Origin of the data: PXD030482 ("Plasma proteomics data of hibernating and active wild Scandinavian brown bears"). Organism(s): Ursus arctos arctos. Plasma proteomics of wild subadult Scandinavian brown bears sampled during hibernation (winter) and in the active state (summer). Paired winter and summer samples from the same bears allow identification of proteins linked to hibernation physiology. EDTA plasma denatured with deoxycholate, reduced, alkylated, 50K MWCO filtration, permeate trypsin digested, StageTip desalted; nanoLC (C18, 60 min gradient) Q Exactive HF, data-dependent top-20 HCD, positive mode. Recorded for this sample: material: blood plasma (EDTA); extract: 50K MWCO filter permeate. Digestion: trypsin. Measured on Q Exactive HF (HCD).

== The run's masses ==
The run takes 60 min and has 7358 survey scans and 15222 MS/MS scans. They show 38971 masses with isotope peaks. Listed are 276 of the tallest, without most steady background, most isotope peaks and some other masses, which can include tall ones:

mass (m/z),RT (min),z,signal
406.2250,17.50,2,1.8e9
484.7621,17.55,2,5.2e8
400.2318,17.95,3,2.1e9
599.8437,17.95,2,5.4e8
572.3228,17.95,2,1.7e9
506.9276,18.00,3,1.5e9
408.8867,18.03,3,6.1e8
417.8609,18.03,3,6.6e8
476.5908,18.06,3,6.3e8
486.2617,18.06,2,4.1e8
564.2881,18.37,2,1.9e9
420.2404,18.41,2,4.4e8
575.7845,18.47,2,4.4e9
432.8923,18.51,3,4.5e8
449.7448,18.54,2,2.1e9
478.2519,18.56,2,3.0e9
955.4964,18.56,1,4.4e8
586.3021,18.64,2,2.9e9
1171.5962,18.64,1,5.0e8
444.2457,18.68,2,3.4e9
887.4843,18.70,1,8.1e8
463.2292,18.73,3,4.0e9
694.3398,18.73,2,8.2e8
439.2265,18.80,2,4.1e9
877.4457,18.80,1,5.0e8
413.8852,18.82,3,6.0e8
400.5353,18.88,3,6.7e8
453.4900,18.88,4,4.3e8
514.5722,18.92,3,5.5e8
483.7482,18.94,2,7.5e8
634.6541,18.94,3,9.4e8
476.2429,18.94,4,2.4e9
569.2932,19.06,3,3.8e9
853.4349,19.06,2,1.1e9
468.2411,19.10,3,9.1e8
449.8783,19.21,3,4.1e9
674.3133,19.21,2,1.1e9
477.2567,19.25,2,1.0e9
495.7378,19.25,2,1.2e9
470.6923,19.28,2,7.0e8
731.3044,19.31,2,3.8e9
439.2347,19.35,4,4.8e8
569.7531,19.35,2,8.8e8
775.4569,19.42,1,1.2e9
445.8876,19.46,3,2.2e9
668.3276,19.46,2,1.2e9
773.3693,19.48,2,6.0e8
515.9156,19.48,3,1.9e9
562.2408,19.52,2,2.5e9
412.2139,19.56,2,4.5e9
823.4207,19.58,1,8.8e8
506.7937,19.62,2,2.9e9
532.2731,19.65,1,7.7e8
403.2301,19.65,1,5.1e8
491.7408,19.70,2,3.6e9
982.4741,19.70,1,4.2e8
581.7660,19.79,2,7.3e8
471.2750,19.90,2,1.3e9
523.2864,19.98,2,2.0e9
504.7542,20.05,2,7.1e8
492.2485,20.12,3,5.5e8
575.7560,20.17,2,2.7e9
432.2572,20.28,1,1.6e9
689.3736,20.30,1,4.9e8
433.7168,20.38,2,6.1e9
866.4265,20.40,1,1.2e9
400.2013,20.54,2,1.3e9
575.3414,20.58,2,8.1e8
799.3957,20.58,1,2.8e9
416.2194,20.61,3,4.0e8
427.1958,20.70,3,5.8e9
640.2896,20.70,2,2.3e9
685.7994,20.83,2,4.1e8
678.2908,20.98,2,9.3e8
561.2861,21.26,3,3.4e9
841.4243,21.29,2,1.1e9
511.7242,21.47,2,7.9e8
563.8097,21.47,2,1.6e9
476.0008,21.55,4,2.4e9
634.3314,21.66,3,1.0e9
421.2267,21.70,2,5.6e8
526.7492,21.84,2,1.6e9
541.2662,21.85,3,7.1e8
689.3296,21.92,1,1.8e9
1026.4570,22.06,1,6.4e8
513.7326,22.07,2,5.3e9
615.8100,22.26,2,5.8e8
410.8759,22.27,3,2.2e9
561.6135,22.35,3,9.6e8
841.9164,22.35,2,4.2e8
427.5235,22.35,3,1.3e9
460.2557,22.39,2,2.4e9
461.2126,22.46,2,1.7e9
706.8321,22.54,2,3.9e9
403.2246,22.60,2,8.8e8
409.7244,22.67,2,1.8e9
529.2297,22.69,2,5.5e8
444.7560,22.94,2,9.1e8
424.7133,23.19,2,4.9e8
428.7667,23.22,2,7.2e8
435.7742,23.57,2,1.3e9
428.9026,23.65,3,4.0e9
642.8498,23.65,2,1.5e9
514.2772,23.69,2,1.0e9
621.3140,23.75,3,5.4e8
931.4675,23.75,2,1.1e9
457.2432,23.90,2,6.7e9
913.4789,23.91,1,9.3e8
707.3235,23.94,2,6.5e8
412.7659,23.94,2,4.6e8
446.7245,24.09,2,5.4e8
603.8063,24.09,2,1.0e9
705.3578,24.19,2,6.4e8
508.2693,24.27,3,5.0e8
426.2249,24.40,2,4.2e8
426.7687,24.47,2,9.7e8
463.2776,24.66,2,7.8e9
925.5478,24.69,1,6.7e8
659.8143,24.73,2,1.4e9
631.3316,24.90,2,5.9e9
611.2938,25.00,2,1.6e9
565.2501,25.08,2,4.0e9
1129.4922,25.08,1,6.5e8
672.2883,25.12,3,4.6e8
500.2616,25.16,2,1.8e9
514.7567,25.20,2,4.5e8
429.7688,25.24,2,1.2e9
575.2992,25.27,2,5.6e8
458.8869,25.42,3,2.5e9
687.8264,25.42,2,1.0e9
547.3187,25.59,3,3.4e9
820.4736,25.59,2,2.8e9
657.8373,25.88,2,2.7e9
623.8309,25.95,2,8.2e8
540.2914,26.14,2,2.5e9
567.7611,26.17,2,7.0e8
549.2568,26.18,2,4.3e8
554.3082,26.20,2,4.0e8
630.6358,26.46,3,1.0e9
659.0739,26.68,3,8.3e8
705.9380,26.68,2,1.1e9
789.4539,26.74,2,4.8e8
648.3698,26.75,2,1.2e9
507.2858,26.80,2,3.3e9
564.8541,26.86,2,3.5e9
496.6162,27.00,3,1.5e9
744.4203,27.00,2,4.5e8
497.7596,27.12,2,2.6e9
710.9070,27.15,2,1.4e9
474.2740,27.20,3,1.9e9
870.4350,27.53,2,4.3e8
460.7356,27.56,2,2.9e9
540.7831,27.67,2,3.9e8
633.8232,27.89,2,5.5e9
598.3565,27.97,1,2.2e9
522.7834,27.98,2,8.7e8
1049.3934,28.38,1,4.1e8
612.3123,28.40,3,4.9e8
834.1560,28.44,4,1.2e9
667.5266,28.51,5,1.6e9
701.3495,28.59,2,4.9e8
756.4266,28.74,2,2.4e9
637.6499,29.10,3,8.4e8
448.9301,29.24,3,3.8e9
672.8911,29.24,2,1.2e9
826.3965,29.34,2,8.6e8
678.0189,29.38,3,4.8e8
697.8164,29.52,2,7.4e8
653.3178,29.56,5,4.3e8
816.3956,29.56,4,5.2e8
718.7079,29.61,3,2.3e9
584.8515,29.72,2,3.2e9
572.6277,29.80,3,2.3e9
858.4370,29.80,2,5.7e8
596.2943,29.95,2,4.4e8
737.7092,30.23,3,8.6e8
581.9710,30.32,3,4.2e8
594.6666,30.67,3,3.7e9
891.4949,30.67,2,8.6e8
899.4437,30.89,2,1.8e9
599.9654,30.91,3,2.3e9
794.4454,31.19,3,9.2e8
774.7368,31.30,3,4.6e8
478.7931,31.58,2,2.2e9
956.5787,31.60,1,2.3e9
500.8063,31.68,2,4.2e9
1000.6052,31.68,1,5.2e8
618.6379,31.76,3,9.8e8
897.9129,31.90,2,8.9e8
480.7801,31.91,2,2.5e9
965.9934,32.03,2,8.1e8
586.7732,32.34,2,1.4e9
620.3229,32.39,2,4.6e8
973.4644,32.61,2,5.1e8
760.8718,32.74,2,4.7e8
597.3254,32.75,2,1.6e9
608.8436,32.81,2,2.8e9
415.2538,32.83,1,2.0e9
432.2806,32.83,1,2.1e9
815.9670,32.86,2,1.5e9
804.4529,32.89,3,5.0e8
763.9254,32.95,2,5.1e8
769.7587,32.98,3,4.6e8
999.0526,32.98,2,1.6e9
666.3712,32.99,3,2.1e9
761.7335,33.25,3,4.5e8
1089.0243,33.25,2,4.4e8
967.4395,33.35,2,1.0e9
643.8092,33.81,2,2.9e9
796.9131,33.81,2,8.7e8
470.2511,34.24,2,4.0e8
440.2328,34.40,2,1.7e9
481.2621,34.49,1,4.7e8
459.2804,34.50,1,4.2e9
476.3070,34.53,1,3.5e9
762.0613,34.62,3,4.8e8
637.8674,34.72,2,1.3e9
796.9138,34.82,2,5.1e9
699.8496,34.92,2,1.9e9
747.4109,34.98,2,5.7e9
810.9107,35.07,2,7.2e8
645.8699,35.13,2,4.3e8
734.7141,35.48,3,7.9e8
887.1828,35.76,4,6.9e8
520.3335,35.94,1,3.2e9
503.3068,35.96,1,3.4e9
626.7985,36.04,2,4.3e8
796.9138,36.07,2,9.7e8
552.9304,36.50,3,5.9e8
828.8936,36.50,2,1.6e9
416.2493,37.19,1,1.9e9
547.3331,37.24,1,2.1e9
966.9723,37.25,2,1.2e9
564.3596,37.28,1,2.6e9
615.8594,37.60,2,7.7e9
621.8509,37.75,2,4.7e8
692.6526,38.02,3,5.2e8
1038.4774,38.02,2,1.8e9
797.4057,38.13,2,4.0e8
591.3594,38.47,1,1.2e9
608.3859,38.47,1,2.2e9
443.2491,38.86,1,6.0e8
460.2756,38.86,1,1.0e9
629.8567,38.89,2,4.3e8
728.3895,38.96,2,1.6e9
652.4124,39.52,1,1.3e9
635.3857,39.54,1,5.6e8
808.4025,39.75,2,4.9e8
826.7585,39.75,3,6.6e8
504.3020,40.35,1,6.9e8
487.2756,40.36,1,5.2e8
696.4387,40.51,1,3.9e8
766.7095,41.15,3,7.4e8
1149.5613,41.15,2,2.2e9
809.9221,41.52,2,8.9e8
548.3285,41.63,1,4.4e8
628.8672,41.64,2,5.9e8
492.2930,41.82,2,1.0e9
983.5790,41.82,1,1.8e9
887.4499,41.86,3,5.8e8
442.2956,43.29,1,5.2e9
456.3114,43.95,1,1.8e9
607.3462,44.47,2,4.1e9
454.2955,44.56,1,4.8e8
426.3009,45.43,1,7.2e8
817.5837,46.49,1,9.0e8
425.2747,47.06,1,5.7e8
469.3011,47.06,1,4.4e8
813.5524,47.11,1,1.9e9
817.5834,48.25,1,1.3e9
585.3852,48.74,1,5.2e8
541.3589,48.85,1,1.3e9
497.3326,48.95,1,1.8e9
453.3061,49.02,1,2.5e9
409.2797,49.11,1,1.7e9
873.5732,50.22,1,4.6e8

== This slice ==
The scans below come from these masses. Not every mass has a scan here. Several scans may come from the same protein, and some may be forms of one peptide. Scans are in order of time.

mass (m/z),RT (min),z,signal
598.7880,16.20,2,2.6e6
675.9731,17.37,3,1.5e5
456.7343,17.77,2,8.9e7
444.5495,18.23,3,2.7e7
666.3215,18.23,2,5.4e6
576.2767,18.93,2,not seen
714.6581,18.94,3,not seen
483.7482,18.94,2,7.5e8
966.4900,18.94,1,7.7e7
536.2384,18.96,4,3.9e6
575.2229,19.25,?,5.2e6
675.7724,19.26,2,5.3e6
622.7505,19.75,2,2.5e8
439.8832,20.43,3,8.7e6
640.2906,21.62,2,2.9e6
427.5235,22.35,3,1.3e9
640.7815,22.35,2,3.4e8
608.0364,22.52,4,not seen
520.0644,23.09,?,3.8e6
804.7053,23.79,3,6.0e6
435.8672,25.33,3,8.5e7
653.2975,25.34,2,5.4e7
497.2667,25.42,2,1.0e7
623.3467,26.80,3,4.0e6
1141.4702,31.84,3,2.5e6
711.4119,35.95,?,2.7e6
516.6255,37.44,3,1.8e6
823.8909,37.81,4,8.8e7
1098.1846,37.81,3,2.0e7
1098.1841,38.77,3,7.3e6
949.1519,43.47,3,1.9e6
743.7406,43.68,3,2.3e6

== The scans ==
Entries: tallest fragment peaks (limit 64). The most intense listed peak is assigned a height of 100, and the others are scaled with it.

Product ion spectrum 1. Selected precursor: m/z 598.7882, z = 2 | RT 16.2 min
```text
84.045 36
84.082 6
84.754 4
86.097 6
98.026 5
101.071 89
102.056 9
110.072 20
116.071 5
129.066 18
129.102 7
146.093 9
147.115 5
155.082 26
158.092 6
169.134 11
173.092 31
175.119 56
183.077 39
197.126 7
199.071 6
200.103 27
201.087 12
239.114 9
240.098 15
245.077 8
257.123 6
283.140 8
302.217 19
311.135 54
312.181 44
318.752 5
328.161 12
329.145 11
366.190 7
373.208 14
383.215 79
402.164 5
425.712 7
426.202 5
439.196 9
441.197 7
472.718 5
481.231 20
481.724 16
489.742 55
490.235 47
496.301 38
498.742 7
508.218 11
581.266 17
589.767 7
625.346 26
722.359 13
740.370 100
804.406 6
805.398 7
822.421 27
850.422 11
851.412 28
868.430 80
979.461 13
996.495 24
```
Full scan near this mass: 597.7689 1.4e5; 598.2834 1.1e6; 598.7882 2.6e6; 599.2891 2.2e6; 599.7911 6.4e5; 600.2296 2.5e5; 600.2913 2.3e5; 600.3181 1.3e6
Peak labels:
y1 +R 175.119
y2 +H 312.181
y3 +A 383.215
y4 +I 496.301
y5 +E 625.346
y6 +S(+27.99) 740.370
y7 +Q 868.430
y8 +Q 996.495
y8++ 498.742
b2 +EA 201.087
b3 +Q 329.145
y1-NH3 158.092
y3-NH3 366.190
y6-H2O 722.359
y7-H2O 850.422
y7-NH3 851.412
y7-H2O++ 425.712
y7-NH3++ 426.202
y8-NH3 979.461
y8-H2O++ 489.742
y8-NH3++ 490.235
b2-H2O 183.077
b3-H2O 311.135
b4-H2O 439.196
a1 102.056
a2 173.092
int. AQ 200.103
int. S(+27.99)E 245.077
int. QQ 257.123
int. AQQ 328.161
imm. E-H2O 84.045
imm. L/I 86.097
imm. Q 101.071
imm. H 110.072
Best match: EAQQS(+27.99)EIAHR, probability 90%
From: Albumin (ALB, A0A384C9B0, Ursus maritimus)

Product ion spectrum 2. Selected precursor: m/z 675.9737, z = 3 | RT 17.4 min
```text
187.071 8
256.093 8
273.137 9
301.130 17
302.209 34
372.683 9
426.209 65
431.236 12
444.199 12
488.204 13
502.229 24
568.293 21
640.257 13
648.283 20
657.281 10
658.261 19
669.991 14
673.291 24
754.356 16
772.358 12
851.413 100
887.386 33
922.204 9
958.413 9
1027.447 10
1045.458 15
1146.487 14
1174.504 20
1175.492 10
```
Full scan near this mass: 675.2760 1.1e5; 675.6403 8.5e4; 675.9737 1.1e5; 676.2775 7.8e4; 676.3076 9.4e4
Peak labels:
y4 431.236
y5 +H 568.293
y7 +GE 754.356
y8 +P 851.413
y8++ 426.209
b4 502.229
b6 +GN 673.291
b7 +V 772.358
b8 +D 887.386
b8++ 444.199
b9 +A 958.413
b10 +S 1045.458
b11 +E 1174.504
b10-H2O 1027.447
int. DA 187.071
Best match: TREN(+0.98)GNVDASEPGEHQGAR with an M+1 precursor, probability 85%; TRENGN(+0.98)VDASEPGEHQGAR with an M+1 precursor, probability 5%
From: SPARC (SPARCL1, A0A452SMM0, Ursus americanus)

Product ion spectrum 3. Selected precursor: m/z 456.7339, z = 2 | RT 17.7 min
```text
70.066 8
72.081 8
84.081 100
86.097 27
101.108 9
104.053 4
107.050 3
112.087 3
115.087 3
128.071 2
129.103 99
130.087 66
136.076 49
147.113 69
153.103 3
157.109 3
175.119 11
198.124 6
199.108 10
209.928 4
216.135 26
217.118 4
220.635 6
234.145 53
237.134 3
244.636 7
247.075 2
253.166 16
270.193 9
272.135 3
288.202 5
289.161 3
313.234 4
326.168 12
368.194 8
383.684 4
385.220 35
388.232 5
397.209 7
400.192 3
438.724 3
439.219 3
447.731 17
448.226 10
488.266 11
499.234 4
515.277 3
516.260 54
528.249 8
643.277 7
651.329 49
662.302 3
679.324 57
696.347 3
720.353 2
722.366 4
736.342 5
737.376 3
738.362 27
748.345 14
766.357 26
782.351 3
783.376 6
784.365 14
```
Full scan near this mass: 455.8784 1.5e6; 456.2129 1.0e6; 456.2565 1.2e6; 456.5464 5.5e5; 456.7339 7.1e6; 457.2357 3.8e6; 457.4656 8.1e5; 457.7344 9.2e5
Peak labels:
y1 +K 147.113
y2 +S 234.145
y3 +Y 397.209
y4 +M 528.249
y5 +D 643.277
y6++ +R 400.192
b2 +IR 270.193
b3 +D 385.220
b4 +M 516.260
b5 +Y 679.324
b6 +S 766.357
b6++ 383.684
y1-H2O 129.103
y1-NH3 130.087
y2-H2O 216.135
y2-NH3 217.118
y6-NH3 782.351
b2-NH3 253.166
b3-NH3 368.194
b4-NH3 499.234
b5-NH3 662.302
b6-H2O 748.345
a4 488.266
a5 651.329
a6 738.362
parent-H2O++ 447.731
parent-NH3++ 448.226
int. DM 247.075
int. RD 272.135
imm. K-NH3 84.081
imm. L/I 86.097
imm. K 101.108
imm. M 104.053
imm. R-NH3 112.087
imm. Y 136.076
Best match: IRDMYSK, probability 99%
From: Apolipoprotein C-II (APOC2, A0A452QJS6, Ursus americanus)

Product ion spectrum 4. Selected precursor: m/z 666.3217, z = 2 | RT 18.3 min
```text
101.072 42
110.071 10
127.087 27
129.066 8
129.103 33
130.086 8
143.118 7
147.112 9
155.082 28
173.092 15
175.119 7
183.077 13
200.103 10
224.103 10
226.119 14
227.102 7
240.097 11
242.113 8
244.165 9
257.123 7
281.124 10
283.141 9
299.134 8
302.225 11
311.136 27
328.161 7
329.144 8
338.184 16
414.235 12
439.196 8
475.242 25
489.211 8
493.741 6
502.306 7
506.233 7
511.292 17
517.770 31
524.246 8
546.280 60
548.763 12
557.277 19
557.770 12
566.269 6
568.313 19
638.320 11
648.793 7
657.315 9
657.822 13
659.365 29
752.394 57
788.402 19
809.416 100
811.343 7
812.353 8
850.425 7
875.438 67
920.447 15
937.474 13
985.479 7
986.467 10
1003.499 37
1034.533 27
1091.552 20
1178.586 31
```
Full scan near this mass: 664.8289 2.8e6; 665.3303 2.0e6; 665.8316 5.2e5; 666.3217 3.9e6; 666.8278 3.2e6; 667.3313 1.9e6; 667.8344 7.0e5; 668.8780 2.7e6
Relative to scan 1, this peptide measures about 135.07 Da heavier. The peaks in common include that scan's b3. Shifted by that mass: scan 1's y6 to 875.438 (y7 here), y7 to 1003.499 (y8 here).
Peak labels:
y2 +RY 338.184
y3 +H 475.242
y4 +A 546.280
y5 +I 659.365
y6 +E 788.402
y7 +S 875.438
y8 +Q 1003.499
b3 +EAQ 329.144
y8-H2O 985.479
y8-NH3 986.467
y8-NH3++ 493.741
y9-H2O++ 557.277
y9-NH3++ 557.770
b2-H2O 183.077
b3-H2O 311.136
b4-H2O 439.196
a2 173.092
parent-H2O++ 657.315
int. AQQ 328.161
imm. Q 101.072
imm. H 110.071
parent-H2O++ iso1 657.822
Best match: EAQQSEIAHRY, probability 99%
From: Albumin (ALB, A0A384C9B0, Ursus maritimus)

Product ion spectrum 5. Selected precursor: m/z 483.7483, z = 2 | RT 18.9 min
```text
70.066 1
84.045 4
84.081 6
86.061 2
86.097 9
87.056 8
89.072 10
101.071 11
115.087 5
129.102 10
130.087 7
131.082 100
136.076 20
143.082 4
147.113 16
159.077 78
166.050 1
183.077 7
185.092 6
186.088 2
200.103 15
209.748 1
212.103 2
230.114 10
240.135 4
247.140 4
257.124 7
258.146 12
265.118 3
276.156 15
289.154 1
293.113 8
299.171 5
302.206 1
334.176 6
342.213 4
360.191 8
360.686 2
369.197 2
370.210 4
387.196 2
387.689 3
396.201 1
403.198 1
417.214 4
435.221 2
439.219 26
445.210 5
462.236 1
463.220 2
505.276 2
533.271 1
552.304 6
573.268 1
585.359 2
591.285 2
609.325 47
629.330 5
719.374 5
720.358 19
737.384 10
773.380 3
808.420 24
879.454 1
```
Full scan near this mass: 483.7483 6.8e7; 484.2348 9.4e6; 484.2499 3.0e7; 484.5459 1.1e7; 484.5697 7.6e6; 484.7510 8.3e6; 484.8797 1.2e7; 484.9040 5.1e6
Peak labels:
y1 +K 147.113
y2 +E 276.156
y3 +Y 439.219
y4 +L 552.304
y5 +G 609.325
y6 +Q 737.384
y6++ 369.197
y7 +A 808.420
y8 +A 879.454
b2 +SA 159.077
b3 +A 230.114
y1-H2O 129.102
y1-NH3 130.087
y2-H2O 258.146
y6-H2O 719.374
y6-NH3 720.358
y6-H2O++ 360.191
y7-NH3++ 396.201
b3-H2O 212.103
a2 131.082
int. AA-CO 115.087
int. AA 143.082
int. QG 186.088
int. AQ 200.103
int. AQG 257.124
int. YE-CO 265.118
int. YE 293.113
int. QGL 299.171
int. GLY 334.176
int. AQGL 370.210
int. QGLY 462.236
int. GLYE 463.220
imm. E-H2O 84.045
imm. K-NH3 84.081
imm. L/I 86.097
imm. Q 101.071
imm. Y 136.076
Best match: SAAQGLYEK, probability 99%
From: Apolipoprotein C-II (APOC2, A0A452QJS6, Ursus americanus)

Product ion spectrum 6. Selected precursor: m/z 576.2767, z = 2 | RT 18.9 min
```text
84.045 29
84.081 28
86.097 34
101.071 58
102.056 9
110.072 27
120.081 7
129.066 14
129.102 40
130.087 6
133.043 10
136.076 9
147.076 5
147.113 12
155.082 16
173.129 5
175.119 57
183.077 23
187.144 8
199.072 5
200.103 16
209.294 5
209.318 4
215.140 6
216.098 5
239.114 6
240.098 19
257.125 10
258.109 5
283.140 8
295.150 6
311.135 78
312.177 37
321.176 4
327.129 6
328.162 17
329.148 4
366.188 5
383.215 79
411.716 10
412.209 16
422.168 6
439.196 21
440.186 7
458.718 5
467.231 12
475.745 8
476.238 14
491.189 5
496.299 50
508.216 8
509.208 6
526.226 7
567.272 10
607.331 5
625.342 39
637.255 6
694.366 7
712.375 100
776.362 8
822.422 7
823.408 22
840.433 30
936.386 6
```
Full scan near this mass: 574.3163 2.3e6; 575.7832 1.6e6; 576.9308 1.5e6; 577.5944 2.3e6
Peak labels:
y1 +R 175.119
y2 +H 312.177
y3 +A 383.215
y4 +I 496.299
y5 +E 625.342
y6 +S 712.375
y7 +Q(-17.03) 823.408
y7++ 412.209
y8++ +Q 476.238
b3 +EAQ 329.148
y2-NH3 295.150
y3-NH3 366.188
y5-H2O 607.331
y6-H2O 694.366
y8-H2O++ 467.231
b2-H2O 183.077
b3-H2O 311.135
b4-H2O 422.168
a1 102.056
parent-H2O++ 567.272
int. Q(-17.03)S 199.072
int. AQ 200.103
int. QQ(-17.03) 240.098
int. QQ(-17.03)S 327.129
imm. E-H2O 84.045
imm. L/I 86.097
imm. Q 101.071
imm. H 110.072
Best match: EAQQ(-17.03)SEIAHR, probability 50%; EAQ(-17.03)QSEIAHR, probability 25%
The fragments leave the site open.
From: Albumin (ALB, A0A384C9B0, Ursus maritimus), if the peptide is right

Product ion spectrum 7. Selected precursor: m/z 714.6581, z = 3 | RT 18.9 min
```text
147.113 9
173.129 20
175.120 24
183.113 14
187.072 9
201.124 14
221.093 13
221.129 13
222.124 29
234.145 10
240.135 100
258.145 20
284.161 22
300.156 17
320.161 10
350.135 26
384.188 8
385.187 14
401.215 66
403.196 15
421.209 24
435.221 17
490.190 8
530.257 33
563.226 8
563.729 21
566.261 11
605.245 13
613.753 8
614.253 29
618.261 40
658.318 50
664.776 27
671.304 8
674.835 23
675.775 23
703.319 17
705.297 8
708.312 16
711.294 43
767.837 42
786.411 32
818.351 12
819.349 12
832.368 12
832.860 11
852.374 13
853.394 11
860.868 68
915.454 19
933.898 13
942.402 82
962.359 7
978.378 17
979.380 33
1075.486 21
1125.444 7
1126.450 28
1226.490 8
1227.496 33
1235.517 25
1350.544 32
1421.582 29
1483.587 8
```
Peak labels:
y1 +R 175.120
y3 +PE 401.215
y4 +E 530.257
y5 +Q 658.318
y6 +K 786.411
y7 +E 915.454
y8 +C(+57.02) 1075.486
y9 +C(+57.02) 1235.517
y9++ 618.261
y10 +D 1350.544
y10++ 675.775
y11 +A 1421.582
y11++ 711.294
y12++ +L 767.837
y14++ +GE 860.868
y15++ +Y 942.402
y16+++ +K 671.304
b2 +EK 258.145
b3 +Y 421.209
b10 1226.490
y3-NH3 384.188
b2-H2O 240.135
b3-H2O 403.196
parent-H2O+++ 708.312
int. GE 187.072
int. YG 221.093
int. GEL 300.156
int. YGE 350.135
b10 iso1 1227.496
Best match: EKYGELADC(+57.02)C(+57.02)EKQEPER with an M+1 precursor, probability 90%
From: Albumin (ALB, A0A384C9B0, Ursus maritimus)

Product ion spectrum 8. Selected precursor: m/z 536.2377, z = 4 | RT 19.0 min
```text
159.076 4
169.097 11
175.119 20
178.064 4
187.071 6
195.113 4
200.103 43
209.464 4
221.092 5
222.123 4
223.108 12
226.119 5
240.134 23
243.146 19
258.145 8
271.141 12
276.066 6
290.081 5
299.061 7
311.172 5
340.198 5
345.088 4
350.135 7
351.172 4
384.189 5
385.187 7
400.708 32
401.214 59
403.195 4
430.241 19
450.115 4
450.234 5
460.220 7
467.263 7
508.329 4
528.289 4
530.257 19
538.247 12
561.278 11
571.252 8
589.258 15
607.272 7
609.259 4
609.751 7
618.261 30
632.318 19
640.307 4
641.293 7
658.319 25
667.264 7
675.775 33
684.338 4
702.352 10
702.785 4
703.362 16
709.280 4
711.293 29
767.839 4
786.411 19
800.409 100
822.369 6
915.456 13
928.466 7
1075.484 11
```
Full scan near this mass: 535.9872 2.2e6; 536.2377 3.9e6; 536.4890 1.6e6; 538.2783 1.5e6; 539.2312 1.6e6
Peak labels:
y1 +R 175.119
y3 +PE 401.214
y4 +E 530.257
y5 +Q 658.319
y6 +K 786.411
y7 +E 915.456
y8 +C(+57.02) 1075.484
y8++ 538.247
y9++ +C(+57.02) 618.261
y10++ +D 675.775
y11++ +A 711.293
y12++ +L 767.839
b2 +EK 258.145
b5 +YGE 607.272
y3-NH3 384.189
y5-H2O 640.307
y5-NH3 641.293
y9-H2O++ 609.259
y9-NH3++ 609.751
y10-NH3++ 667.264
y11-NH3++ 702.785
b2-H2O 240.134
b3-H2O 403.195
b4-H2O 460.220
b5-H2O 589.258
b6-H2O 702.352
int. GE-CO 159.076
int. GE 187.071
int. YG 221.092
int. DC(+57.02) 276.066
int. C(+57.02)E 290.081
int. YGE 350.135
int. C(+57.02)C(+57.02)E 450.115
b6-H2O iso1 703.362
Best match: EKYGELADC(+57.02)C(+57.02)EKQEPER with an M+1 precursor, probability 99%
From: Albumin (ALB, A0A384C9B0, Ursus maritimus)

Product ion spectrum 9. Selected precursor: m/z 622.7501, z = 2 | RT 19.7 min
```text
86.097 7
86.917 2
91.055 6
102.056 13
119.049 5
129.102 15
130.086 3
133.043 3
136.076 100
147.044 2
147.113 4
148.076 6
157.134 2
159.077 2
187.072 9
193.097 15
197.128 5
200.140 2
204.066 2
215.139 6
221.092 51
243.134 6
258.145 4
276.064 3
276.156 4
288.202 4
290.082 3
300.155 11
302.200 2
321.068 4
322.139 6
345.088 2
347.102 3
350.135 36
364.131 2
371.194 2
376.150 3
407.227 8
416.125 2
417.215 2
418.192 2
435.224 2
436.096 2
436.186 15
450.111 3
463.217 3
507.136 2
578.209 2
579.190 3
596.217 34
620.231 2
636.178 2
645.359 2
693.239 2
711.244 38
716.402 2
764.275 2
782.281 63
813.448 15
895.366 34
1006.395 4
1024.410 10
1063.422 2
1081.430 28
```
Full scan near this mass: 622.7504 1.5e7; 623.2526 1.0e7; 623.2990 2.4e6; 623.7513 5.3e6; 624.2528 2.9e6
Peak labels:
y1 +K 147.113
y2 +E 276.156
y3 +C(+57.02) 436.186
y4 +C(+57.02) 596.217
y5 +D 711.244
y6 +A 782.281
y7 +L 895.366
y8 +E 1024.410
y9 +G 1081.430
b2 +YG 221.092
b3 +E 350.135
b4 +L 463.217
y1-H2O 129.102
y1-NH3 130.086
y2-H2O 258.145
y4-H2O 578.209
y4-NH3 579.190
y5-H2O 693.239
y6-H2O 764.275
y8-H2O 1006.395
y9-H2O 1063.422
a2 193.097
a3 322.139
a4 435.224
int. GE-CO 159.077
int. GE 187.072
int. EL-CO 215.139
int. EL 243.134
int. DC(+57.02) 276.064
int. C(+57.02)E 290.082
int. GEL 300.155
int. C(+57.02)C(+57.02) 321.068
int. ADC(+57.02) 347.102
int. GELA 371.194
int. DC(+57.02)C(+57.02) 436.096
int. C(+57.02)C(+57.02)E 450.111
int. ADC(+57.02)C(+57.02) 507.136
imm. L/I 86.097
imm. E 102.056
imm. C(cam) 133.043
imm. Y 136.076
Best match: YGELADC(+57.02)C(+57.02)EK, probability 99%
From: Albumin (ALB, A0A384C9B0, Ursus maritimus)

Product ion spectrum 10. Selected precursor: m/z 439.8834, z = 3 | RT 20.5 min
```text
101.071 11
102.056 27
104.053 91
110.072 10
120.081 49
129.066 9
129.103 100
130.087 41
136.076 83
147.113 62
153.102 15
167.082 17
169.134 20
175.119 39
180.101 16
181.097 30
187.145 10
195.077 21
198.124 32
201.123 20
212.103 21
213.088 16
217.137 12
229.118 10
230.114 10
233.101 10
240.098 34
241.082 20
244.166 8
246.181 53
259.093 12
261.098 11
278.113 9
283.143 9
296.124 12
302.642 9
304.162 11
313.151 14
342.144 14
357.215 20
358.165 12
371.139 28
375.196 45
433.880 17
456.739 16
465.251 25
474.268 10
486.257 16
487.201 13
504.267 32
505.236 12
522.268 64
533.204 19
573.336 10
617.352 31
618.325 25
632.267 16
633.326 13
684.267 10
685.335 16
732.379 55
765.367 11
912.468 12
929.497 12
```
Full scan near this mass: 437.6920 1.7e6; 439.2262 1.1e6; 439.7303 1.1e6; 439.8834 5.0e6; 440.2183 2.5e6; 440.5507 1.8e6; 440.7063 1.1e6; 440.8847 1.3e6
Peak labels:
y1 +K 147.113
y2 +P 244.166
y7++ 357.215
y9 +ES 929.497
y9++ 465.251
y1-H2O 129.103
y1-NH3 130.087
y9-NH3 912.468
y9-NH3++ 456.739
b2-H2O 240.098
b2-NH3 241.082
b3-H2O 371.139
a1 101.071
a2 230.114
parent-H2O+++ 433.880
imm. E 102.056
imm. M 104.053
Best match: QEMESGITTPPK, probability 55%
From: Neurofibromin (NF1, A0A452RX91, Ursus americanus), if the peptide is right

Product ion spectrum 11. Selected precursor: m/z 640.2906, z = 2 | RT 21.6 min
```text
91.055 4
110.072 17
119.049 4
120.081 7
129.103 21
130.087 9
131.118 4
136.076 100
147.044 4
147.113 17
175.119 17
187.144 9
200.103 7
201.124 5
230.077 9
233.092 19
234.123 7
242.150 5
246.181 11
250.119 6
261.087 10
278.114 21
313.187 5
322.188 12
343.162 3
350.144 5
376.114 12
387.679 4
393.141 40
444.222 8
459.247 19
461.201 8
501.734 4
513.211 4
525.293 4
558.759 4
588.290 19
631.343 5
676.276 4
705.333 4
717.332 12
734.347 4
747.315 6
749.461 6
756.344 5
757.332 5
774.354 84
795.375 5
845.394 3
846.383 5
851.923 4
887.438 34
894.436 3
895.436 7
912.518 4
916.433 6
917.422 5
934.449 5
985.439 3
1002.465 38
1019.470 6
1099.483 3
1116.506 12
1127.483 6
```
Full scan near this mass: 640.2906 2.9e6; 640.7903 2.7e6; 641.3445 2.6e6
Peak labels:
y1 +R 175.119
y2 +F 322.188
y3 +H 459.247
y4 +E 588.290
y5 +E 717.332
y6 +G 774.354
y6++ 387.679
y7 +L 887.438
y7++ 444.222
y8 +D 1002.465
y8++ 501.734
y9 +N 1116.506
y9++ 558.759
b2 +YN 278.114
b3 +D 393.141
y6-H2O 756.344
y6-NH3 757.332
y8-NH3 985.439
y9-NH3 1099.483
b2-NH3 261.087
b3-NH3 376.114
a2 250.119
int. ND 230.077
int. NDL 343.162
imm. H 110.072
imm. F 120.081
imm. Y 136.076
Best match: YNDLGEEHFR, probability 99%
From: Albumin (ALB, A0A384C9B0, Ursus maritimus)

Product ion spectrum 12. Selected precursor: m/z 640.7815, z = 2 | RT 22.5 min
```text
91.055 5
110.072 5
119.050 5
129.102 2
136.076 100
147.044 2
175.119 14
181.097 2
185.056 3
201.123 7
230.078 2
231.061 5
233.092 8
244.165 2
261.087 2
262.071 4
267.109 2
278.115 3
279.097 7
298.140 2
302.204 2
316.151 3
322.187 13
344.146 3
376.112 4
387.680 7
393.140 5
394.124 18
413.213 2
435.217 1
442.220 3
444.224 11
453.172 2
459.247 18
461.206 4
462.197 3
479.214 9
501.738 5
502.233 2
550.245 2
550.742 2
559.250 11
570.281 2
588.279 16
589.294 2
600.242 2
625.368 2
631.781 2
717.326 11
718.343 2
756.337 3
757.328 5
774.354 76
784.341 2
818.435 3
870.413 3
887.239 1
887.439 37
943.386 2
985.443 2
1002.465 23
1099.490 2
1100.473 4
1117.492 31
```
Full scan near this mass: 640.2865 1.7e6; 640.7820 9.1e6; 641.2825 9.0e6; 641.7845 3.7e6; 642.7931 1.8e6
Compared with scan 11, this peptide measures about 0.98 Da heavier. The peaks in common include scan 11's y3, y5, y6, y6++, y7, y7++, y8 and y8++. Shifted by that mass, divided by the ion's charge: scan 11's b2 to 279.097, b3 to 394.124, y9 to 1117.492, y9++ to 559.250.
Peak labels:
y1 +R 175.119
y2 +F 322.187
y3 +H 459.247
y5 +EE 717.326
y6 +G 774.354
y6++ 387.680
y7 +L 887.439
y7++ 444.224
y8 +D 1002.465
y8++ 501.738
y9 +N(+0.98) 1117.492
y9++ 559.250
b2 +YN(+0.98) 279.097
b3 +D 394.124
y3-NH3 442.220
y4-H2O 570.281
y6-H2O 756.337
y6-NH3 757.328
y7-NH3 870.413
y7-H2O++ 435.217
y8-NH3 985.443
y9-H2O 1099.490
y9-NH3 1100.473
y9-H2O++ 550.245
y9-NH3++ 550.742
b2-H2O 261.087
b2-NH3 262.071
b3-H2O 376.112
parent-H2O++ 631.781
int. N(+0.98)D 231.061
int. EH 267.109
int. N(+0.98)DL 344.146
int. GEEH 453.172
imm. H 110.072
imm. Y 136.076
Best match: YN(+0.98)DLGEEHFR, probability 99%
From: Albumin (ALB, A0A384C9B0, Ursus maritimus)

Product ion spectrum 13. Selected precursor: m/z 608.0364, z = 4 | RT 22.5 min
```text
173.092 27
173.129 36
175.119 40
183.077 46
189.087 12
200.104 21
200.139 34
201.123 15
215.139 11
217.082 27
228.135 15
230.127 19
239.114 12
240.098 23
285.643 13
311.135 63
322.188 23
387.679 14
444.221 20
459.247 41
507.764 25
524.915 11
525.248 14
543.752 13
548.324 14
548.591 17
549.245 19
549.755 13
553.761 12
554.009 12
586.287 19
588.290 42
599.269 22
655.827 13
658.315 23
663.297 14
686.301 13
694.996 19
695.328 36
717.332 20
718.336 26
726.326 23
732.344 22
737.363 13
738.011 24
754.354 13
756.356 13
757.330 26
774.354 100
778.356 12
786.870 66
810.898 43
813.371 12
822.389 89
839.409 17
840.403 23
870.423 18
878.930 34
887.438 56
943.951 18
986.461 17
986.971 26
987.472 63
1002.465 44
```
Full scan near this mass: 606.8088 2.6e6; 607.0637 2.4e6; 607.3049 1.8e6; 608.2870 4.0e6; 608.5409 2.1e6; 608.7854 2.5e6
Against scan 11, the neutral mass is about 1149.55 Da heavier. Recurring here: scan 11's y3, y4, y5, y6, y6++, y7, y7++ and y8.
Peak labels:
y1 +R 175.119
y2 +F 322.188
y3 +H 459.247
y3++ 230.127
y4 +E 588.290
y5 +E 717.332
y6 +G 774.354
y6++ 387.679
y7 +L 887.438
y7++ 444.221
y8 +D 1002.465
y11++ +RYN 718.336
y12++ +H 786.870
y12+++ 524.915
y13++ +A 822.389
y13+++ 548.591
y14++ +I 878.930
y14+++ 586.287
y16++ +SE 986.971
y16+++ 658.315
y4-H2O++ 285.643
y6-NH3 757.330
y9-H2O++ 549.755
y12-NH3++ 778.356
b2-H2O 183.077
b3-H2O 311.135
a2 173.092
int. SE-CO 189.087
int. AQ 200.104
int. SE 217.082
int. RYND 549.245
y12+++ iso1 525.248
Best match: EAQQSEIAHRYNDLGEEHFR, probability 99%
From: Albumin (ALB, A0A384C9B0, Ursus maritimus)

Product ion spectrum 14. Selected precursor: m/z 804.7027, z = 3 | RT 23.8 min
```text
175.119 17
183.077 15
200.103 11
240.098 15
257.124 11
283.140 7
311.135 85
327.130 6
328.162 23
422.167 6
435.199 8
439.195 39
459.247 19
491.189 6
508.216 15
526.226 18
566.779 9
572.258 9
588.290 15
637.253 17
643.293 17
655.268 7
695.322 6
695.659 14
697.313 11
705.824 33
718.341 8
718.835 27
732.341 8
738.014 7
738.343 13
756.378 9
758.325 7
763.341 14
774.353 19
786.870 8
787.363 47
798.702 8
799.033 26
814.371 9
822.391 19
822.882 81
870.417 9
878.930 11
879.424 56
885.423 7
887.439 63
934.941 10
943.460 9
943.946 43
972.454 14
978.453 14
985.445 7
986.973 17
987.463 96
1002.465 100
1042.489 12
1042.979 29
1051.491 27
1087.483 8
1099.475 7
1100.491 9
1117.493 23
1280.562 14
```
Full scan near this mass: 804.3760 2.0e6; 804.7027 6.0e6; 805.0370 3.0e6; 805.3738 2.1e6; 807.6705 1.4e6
Peak labels:
y1 +R 175.119
y3 +HF 459.247
y4 +E 588.290
y6 +GE 774.353
y7 +L 887.439
y8 +D 1002.465
y11++ +RYN 718.341
y12++ +H 786.870
y13++ +A 822.391
y14++ +I 878.930
y15++ +E 943.460
y16++ +S 986.973
y17++ +Q(-17.03) 1042.489
y17+++ 695.322
y18+++ +Q 738.014
b12++ 705.824
b13++ +D 763.341
y7-NH3 870.417
y8-NH3 985.445
y9-NH3 1099.475
y15-NH3++ 934.941
y16-NH3++ 978.453
b2-H2O 183.077
b3-H2O 311.135
b4-H2O 422.167
b12-NH3++ 697.313
parent-H2O+++ 798.702
parent-NH3+++ 799.033
int. AQ 200.103
int. QQ(-17.03) 240.098
int. QQ(-17.03)S 327.130
y17+++ iso1 695.659
y18+++ iso1 738.343
Best match: EAQQ(-17.03)SEIAHRYNDLGEEHFR, probability 25%
From: Albumin (ALB, A0A384C9B0, Ursus maritimus), if the peptide is right

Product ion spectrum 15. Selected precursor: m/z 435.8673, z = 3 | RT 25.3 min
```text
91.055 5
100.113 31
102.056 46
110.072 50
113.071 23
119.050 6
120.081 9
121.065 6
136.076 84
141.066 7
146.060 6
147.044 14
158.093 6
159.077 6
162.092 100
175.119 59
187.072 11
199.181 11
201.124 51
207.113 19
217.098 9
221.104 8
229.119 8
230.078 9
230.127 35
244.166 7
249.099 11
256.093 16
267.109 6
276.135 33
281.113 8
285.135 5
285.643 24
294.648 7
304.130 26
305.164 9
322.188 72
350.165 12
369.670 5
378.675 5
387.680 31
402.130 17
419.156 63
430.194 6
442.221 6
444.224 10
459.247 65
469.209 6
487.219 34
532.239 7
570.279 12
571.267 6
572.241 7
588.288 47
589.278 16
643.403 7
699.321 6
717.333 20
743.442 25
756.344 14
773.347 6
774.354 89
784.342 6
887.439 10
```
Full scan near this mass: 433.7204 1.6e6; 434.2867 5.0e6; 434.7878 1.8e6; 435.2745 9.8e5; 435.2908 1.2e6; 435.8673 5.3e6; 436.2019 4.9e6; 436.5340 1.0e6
Relative to scan 11, this peptide measures about 26.01 Da heavier. Recurring here: scan 11's y2, y3, y4, y5, y6, y6++, y7 and y7++. Shifted by that mass: scan 11's b2 to 304.130, b3 to 419.156.
Peak labels:
y1 +R 175.119
y2 +F 322.188
y3 +H 459.247
y3++ 230.127
y4 +E 588.288
y4++ 294.648
y5 +E 717.333
y6 +G 774.354
y6++ 387.680
y7 +L 887.439
y7++ 444.224
b2 +(+26.02)-YN 304.130
b3 +D 419.156
b4 +L 532.239
y1-NH3 158.093
y2-NH3 305.164
y3-NH3 442.221
y4-H2O 570.279
y4-NH3 571.267
y4-H2O++ 285.643
y5-H2O 699.321
y5-H2O++ 350.165
y6-H2O 756.344
y6-H2O++ 378.675
b3-NH3 402.130
b5-NH3 572.241
a1 162.092
a2 276.135
parent-NH3+++ 430.194
int. GE-CO 159.077
int. GE 187.072
int. DL-CO 201.124
int. DL 229.119
int. ND 230.078
int. EH-H2O 249.099
int. EH 267.109
int. HF 285.135
imm. E 102.056
imm. H 110.072
imm. F 120.081
imm. Y 136.076
Best match: (+26.02)-YNDLGEEHFR, probability 90%
From: Albumin (ALB, A0A384C9B0, Ursus maritimus)

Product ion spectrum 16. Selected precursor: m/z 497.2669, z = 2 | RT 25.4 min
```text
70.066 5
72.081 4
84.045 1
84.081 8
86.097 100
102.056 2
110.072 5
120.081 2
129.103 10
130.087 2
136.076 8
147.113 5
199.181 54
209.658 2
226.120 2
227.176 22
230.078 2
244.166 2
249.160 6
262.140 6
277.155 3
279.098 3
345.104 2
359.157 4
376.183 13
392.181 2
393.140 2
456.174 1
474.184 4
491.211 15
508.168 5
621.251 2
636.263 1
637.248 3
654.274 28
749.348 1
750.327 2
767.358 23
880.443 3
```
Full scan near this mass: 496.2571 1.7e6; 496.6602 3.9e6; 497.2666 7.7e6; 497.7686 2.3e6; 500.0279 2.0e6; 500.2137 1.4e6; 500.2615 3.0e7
Peak labels:
y1 +K 147.113
y2 +D 262.140
y3 +N 376.183
y4 +D 491.211
y5 +Y 654.274
y6 +I 767.358
y7 +L 880.443
b2 +LL 227.176
y1-H2O 129.103
y1-NH3 130.087
y3-NH3 359.157
y4-NH3 474.184
y5-H2O 636.263
y5-NH3 637.248
y6-H2O 749.348
y6-NH3 750.327
a2 199.181
int. DN 230.078
int. IY-CO 249.160
int. IY 277.155
int. YD 279.098
int. DND 345.104
int. IYD 392.181
int. YDN 393.140
int. YDND 508.168
imm. K-NH3 84.081
imm. L/I 86.097
imm. Y 136.076
Best match: LLIYDNDK, probability 99%
From: Ig-like domain-containing protein (A0A452QHI1, Ursus americanus)

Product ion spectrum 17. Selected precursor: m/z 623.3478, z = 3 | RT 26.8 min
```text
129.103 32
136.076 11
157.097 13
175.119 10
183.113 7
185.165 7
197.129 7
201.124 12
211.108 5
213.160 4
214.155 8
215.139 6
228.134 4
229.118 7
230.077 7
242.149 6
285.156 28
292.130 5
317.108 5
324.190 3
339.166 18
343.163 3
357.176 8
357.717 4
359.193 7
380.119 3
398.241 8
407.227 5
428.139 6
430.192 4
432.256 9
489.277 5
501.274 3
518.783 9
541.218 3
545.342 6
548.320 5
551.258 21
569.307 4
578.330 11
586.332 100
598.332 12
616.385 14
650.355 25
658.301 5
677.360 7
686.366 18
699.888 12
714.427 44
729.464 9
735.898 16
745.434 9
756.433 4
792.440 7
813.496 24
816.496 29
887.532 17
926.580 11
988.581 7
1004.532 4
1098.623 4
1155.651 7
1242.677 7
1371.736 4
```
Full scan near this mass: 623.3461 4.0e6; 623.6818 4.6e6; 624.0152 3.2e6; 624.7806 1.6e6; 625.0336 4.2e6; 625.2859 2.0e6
Peak labels:
y1 +R 175.119
y4 +GSL 432.256
y5 +G 489.277
y6 +P 586.332
y7 +K 714.427
y7++ 357.717
y8 +V 813.496
y9 +L 926.580
y11 +GD 1098.623
y12 +G 1155.651
y12++ 578.330
y13 +S 1242.677
y14++ +G 650.355
y15++ +V 699.888
y16++ +L 756.433
b2 +EV 229.118
b3 +Q 357.176
y6-NH3 569.307
y6-NH3++ 285.156
y8-H2O++ 398.241
b2-H2O 211.108
b3-H2O 339.166
a2 201.124
int. VG-CO 129.103
int. VG 157.097
int. LV-CO 185.165
int. LV 213.160
int. QL-CO 214.155
int. VQ 228.134
int. GGD 230.077
int. QL 242.149
int. SGGD 317.108
int. GGDL 343.163
Best match: EVQLVGSGGDLVKPGGSLR, probability 75%

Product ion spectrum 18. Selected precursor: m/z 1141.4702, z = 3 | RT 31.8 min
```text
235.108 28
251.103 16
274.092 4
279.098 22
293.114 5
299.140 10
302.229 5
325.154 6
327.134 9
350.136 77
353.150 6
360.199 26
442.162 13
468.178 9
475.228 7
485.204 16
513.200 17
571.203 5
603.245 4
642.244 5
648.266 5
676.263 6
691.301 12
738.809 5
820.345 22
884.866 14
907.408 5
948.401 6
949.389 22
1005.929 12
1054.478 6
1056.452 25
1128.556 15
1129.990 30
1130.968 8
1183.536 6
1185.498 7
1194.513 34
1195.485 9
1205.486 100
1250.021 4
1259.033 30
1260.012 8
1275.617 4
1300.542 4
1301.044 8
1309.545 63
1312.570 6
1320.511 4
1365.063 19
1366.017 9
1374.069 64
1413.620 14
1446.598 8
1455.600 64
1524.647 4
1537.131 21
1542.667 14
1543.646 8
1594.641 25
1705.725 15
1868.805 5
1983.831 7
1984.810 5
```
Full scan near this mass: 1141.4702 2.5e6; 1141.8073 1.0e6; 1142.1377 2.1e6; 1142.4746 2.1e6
Peak labels:
y3 +RNA 360.199
y4 +D 475.228
y6 +SE 691.301
y7 +E 820.345
y9 +GA 948.401
y11 +PC(+57.02) 1205.486
y11++ 603.245
y12 +D 1320.511
y13++ +R 738.809
y15++ +EY 884.866
y16++ +E 949.389
y17++ +I 1005.929
y18++ +T 1056.452
y19++ +F 1129.990
y20++ +E 1194.513
y21++ +E 1259.033
y22++ +T 1309.545
y23++ +E 1374.069
y24++ +Y 1455.600
y25++ +Y 1537.131
y26++ +D 1594.641
b2 +AY 235.108
b3 +D 350.136
b4 +Y 513.200
b5 +Y 676.263
y20-H2O++ 1185.498
y21-H2O++ 1250.021
y22-H2O++ 1300.542
y22-NH3++ 1301.044
y23-H2O++ 1365.063
y24-H2O++ 1446.598
a4 485.204
a5 648.266
int. YD-CO 251.103
int. YD 279.098
int. YE 293.114
int. YY-CO 299.140
int. YY 327.134
int. YDY 442.162
int. DYYE 571.203
Best match: AYDYYETEEFTIEEYRDPC(+57.02)GAESEDRNA, probability 99%
From: Pregnancy zone protein-like (LOC103669182, A0A8M1H324, Ursus maritimus)

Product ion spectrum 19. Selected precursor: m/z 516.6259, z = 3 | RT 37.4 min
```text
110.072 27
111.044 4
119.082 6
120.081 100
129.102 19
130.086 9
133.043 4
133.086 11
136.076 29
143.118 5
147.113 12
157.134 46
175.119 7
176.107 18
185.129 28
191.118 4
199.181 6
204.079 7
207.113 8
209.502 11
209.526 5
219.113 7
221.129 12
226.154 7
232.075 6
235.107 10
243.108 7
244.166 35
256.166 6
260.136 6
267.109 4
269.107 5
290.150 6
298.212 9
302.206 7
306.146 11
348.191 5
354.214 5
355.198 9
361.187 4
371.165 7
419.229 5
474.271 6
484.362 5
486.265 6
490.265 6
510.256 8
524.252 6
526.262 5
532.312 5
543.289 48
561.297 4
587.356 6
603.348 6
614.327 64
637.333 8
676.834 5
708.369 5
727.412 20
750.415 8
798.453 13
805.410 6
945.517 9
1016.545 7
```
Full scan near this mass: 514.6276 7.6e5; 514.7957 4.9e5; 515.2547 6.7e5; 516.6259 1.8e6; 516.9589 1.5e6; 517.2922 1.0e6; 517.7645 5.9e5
Peak labels:
y1 +K 147.113
y2 +P 244.166
y4 +NQ 486.265
y5 +G 543.289
y6 +A 614.327
y7 +L 727.412
y8 +A 798.453
y9 +F 945.517
y10 +A 1016.545
b2 +AL 185.129
b3 +L 298.212
b5 +AY 532.312
b6 +A 603.348
b7 +F 750.415
y1-H2O 129.102
y1-NH3 130.086
y2-H2O 226.154
y3-H2O 354.214
y3-NH3 355.198
y5-NH3 526.262
a2 157.134
int. AF-CO 191.118
int. AY-CO 207.113
int. AF 219.113
int. AY 235.107
int. NQ 243.108
int. ALA 256.166
int. AFA 290.150
int. AYA 306.146
int. LAY 348.191
int. AGNQ 371.165
int. LAYA 419.229
imm. F 120.081
imm. Y 136.076
Best match: ALLAYAFALAGNQPK, probability 99%
From: Pregnancy zone protein-like (LOC103669182, A0A8M1H324, Ursus maritimus)

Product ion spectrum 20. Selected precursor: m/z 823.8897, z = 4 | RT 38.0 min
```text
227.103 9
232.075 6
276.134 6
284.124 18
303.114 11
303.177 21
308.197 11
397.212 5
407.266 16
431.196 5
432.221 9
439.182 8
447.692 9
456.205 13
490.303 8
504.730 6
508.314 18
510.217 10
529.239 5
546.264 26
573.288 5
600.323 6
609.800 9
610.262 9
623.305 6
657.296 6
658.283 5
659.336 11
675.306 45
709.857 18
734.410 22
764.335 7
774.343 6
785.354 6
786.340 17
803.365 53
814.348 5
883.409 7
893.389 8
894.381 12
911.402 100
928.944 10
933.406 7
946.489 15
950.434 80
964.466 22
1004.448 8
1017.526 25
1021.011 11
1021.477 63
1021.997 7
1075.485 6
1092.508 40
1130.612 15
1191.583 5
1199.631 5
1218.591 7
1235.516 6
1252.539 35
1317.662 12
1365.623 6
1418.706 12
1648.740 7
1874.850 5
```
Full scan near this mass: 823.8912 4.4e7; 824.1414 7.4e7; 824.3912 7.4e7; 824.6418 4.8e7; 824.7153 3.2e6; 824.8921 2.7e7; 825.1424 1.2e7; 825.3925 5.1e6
Peak labels:
y2 +QR 303.177
y3 +E 432.221
y4 +N 546.264
y5 +E 675.306
y6 +Q 803.365
y7 +F 950.434
y8 +A 1021.477
y9 +A 1092.508
y10 +C(+57.02) 1252.539
y11 +L 1365.623
y14 +PDA 1648.740
y16 +PE 1874.850
y21++ 1191.583
b5 610.262
b7 +PG 764.335
b8 +F 911.402
b8++ 456.205
b9++ +P 504.730
b11 +PL 1218.591
b11++ 609.800
b12 +V 1317.662
b12++ 659.336
b13 +T 1418.706
b13++ 709.857
b17++ 928.944
b18++ +A 964.466
b19++ +L 1021.011
y4-NH3 529.239
y5-H2O 657.296
y5-NH3 658.283
y6-H2O 785.354
y6-NH3 786.340
y7-NH3 933.406
y8-NH3 1004.448
y9-NH3 1075.485
y10-NH3 1235.516
b8-H2O 893.389
b8-NH3 894.381
b8-NH3++ 447.692
a8 883.409
int. PE 227.103
int. C(+57.02)A 232.075
int. FQ 276.134
int. PDA 284.124
int. C(+57.02)AA 303.114
int. PPL 308.197
int. PPLV 407.266
int. PEPD 439.182
int. PPLVT 508.314
int. PEPDA 510.217
int. PEPDAL 623.305
Best match: HKDDNPGFPPLVTPEPDALC(+57.02)AAFQENEQR, probability 99%
From: Albumin (ALB, A0A384C9B0, Ursus maritimus)

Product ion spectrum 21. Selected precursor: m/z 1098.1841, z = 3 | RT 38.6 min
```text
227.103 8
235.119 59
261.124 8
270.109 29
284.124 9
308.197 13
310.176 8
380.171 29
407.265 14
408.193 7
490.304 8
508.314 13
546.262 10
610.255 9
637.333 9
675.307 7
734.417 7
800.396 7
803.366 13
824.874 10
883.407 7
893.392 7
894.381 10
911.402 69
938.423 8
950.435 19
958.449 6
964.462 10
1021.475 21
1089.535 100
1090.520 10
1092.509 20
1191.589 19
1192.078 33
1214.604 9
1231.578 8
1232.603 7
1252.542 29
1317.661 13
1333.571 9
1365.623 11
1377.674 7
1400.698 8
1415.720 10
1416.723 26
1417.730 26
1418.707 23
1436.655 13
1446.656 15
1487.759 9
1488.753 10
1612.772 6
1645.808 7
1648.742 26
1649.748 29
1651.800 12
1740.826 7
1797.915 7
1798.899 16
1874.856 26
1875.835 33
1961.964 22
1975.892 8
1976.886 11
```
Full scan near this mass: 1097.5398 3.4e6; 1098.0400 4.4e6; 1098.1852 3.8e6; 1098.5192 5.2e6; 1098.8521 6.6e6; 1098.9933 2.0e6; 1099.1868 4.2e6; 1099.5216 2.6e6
Same neutral mass as scan 20, at another charge. The peaks in common include that scan's y5, y6, y7, y8, y9, y10, y11 and y14.
Peak labels:
y4 546.262
y5 +E 675.307
y6 +Q 803.366
y7 +F 950.435
y8 +A 1021.475
y9 +A 1092.509
y10 +C(+57.02) 1252.542
y11 +L 1365.623
y12 +A 1436.655
y14 +PD 1648.742
y14++ 824.874
y17 +TPE 1975.892
b5 610.255
b8 +PGF 911.402
b12 1317.661
b13 +T 1418.707
b18++ 964.462
b8-H2O 893.392
b8-NH3 894.381
b13-H2O 1400.698
a8 883.407
int. PDA 284.124
int. PPL 308.197
int. PPLV 407.265
int. PPLVT 508.314
y14 iso1 1649.748
y17 iso1 1976.886
Best match: HKDDNPGFPPLVTPEPDALC(+57.02)AAFQENEQR, probability 99%
From: Albumin (ALB, A0A384C9B0, Ursus maritimus)

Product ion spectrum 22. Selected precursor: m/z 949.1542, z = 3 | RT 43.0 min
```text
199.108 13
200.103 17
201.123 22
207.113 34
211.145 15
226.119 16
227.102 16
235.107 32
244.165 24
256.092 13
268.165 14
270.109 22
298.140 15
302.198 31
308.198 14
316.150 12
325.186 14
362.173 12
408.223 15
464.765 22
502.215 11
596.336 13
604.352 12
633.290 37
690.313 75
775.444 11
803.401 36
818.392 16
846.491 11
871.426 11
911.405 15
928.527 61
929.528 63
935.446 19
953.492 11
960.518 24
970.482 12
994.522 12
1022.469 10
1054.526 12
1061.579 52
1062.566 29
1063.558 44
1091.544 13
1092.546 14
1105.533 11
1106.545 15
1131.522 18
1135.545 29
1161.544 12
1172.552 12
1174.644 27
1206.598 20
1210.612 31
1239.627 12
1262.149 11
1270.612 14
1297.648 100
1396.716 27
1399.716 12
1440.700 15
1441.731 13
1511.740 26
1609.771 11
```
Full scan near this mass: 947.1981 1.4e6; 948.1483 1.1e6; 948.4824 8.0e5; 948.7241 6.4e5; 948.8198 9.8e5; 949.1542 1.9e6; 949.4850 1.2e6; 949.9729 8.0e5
Peak labels:
y6 775.444
y7 +A 846.491
y8 +N 960.518
y9 +T 1061.579
y10 +I 1174.644
y17++ 994.522
b2 +SF 235.107
b6 633.290
b9 +SHI 970.482
a2 207.113
Best match: SFAQAQSHIFVETSHITNALTWLSR with an M+1 precursor, probability 90%
From: Pregnancy zone protein-like (LOC103669182, A0A8M1H324, Ursus maritimus)

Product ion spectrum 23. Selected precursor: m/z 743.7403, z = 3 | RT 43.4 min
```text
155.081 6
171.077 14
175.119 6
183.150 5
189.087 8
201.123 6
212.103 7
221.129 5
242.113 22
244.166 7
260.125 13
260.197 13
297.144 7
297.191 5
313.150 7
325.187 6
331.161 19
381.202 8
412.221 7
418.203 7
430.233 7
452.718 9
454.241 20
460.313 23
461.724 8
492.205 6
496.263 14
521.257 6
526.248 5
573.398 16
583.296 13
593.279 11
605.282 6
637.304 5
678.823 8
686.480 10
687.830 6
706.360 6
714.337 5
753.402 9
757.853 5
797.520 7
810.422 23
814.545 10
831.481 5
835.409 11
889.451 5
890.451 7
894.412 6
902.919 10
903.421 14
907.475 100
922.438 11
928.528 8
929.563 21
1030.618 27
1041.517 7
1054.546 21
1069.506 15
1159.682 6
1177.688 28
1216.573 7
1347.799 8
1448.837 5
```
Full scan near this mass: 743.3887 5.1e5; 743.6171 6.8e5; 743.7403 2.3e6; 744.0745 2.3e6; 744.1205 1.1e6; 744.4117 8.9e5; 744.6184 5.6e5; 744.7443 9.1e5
Peak labels:
y2 +LK 260.197
y4 +SI 460.313
y5 +L 573.398
y6 +L 686.480
y7 +Q 814.545
y8 +D 929.563
y9 +T 1030.618
y10 +F 1177.688
y12 +GI 1347.799
y13 +T 1448.837
b2 +ST 189.087
b3 +A 260.125
b4 +A 331.161
b5 +V 430.233
y7-NH3 797.520
y10-H2O 1159.682
b2-H2O 171.077
b3-H2O 242.113
b4-H2O 313.150
b5-H2O 412.221
Best match: STAAVSTYTGIFTDQLLSILK, probability 99%
From: Apolipoprotein C-II (APOC2, A0A452QJS6, Ursus americanus)

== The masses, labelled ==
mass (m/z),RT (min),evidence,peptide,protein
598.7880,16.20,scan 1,EAQQS(+27.99)EIAHR,ALB
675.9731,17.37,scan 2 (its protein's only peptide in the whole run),TREN(+0.98)GNVDASEPGEHQGAR with an M+1 precursor,SPARCL1 (rests on one peptide)
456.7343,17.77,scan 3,IRDMYSK,APOC2
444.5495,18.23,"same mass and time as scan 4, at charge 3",EAQQSEIAHRY,ALB
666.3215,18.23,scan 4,EAQQSEIAHRY,ALB
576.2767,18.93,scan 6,EAQQ(-17.03)SEIAHR (only a guess),"ALB, if the peptide is right"
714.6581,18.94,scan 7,EKYGELADC(+57.02)C(+57.02)EKQEPER with an M+1 precursor,ALB
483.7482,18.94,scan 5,SAAQGLYEK,APOC2
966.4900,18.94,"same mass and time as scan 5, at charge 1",SAAQGLYEK,APOC2
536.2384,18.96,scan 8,EKYGELADC(+57.02)C(+57.02)EKQEPER with an M+1 precursor,ALB
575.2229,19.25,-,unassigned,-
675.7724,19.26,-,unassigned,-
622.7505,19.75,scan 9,YGELADC(+57.02)C(+57.02)EK,ALB
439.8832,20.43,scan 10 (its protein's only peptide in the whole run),QEMESGITTPPK (uncertain),"NF1, if the peptide is right (rests on one peptide)"
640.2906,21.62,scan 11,YNDLGEEHFR,ALB
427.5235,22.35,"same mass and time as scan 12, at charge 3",YN(+0.98)DLGEEHFR,ALB
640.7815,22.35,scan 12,YN(+0.98)DLGEEHFR,ALB
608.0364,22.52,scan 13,EAQQSEIAHRYNDLGEEHFR,ALB
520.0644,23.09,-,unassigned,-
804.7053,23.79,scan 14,EAQQ(-17.03)SEIAHRYNDLGEEHFR (only a guess),"ALB, if the peptide is right"
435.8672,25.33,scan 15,(+26.02)-YNDLGEEHFR,ALB
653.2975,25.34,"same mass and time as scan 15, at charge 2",(+26.02)-YNDLGEEHFR,ALB
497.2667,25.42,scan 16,LLIYDNDK,Ig-like domain-containing protein (A0A452QHI1)
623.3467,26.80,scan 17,EVQLVGSGGDLVKPGGSLR (uncertain),-
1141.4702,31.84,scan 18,AYDYYETEEFTIEEYRDPC(+57.02)GAESEDRNA,Pregnancy zone protein-like (A0A8M1H324)
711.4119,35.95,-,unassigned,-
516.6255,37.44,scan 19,ALLAYAFALAGNQPK,Pregnancy zone protein-like (A0A8M1H324)
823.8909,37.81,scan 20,HKDDNPGFPPLVTPEPDALC(+57.02)AAFQENEQR,ALB
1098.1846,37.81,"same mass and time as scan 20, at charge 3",HKDDNPGFPPLVTPEPDALC(+57.02)AAFQENEQR,ALB
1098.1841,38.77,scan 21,HKDDNPGFPPLVTPEPDALC(+57.02)AAFQENEQR,ALB
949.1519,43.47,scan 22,SFAQAQSHIFVETSHITNALTWLSR with an M+1 precursor,Pregnancy zone protein-like (A0A8M1H324)
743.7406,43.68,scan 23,STAAVSTYTGIFTDQLLSILK,APOC2

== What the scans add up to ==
- Scans 1, 4, 7, 8, 9, 11, 12, 13, 15, 20 and 21: 7 peptides of Albumin (ALB, A0A384C9B0, Ursus maritimus). These scans cover residues 25-44, 106-122 and 129-157 of its 608 residues. Scans 6 and 14 may belong here too.
- Scans 3, 5 and 23: 3 peptides of Apolipoprotein C-II (APOC2, A0A452QJS6, Ursus americanus). These scans cover residues 52-60 and 70-97 of its 100 residues.
- Scans 18, 19 and 22: 3 peptides of Pregnancy zone protein-like (LOC103669182, A0A8M1H324, Ursus maritimus). These scans cover residues 1050-1074, 1149-1163 and 1451-1478 of its 1478 residues.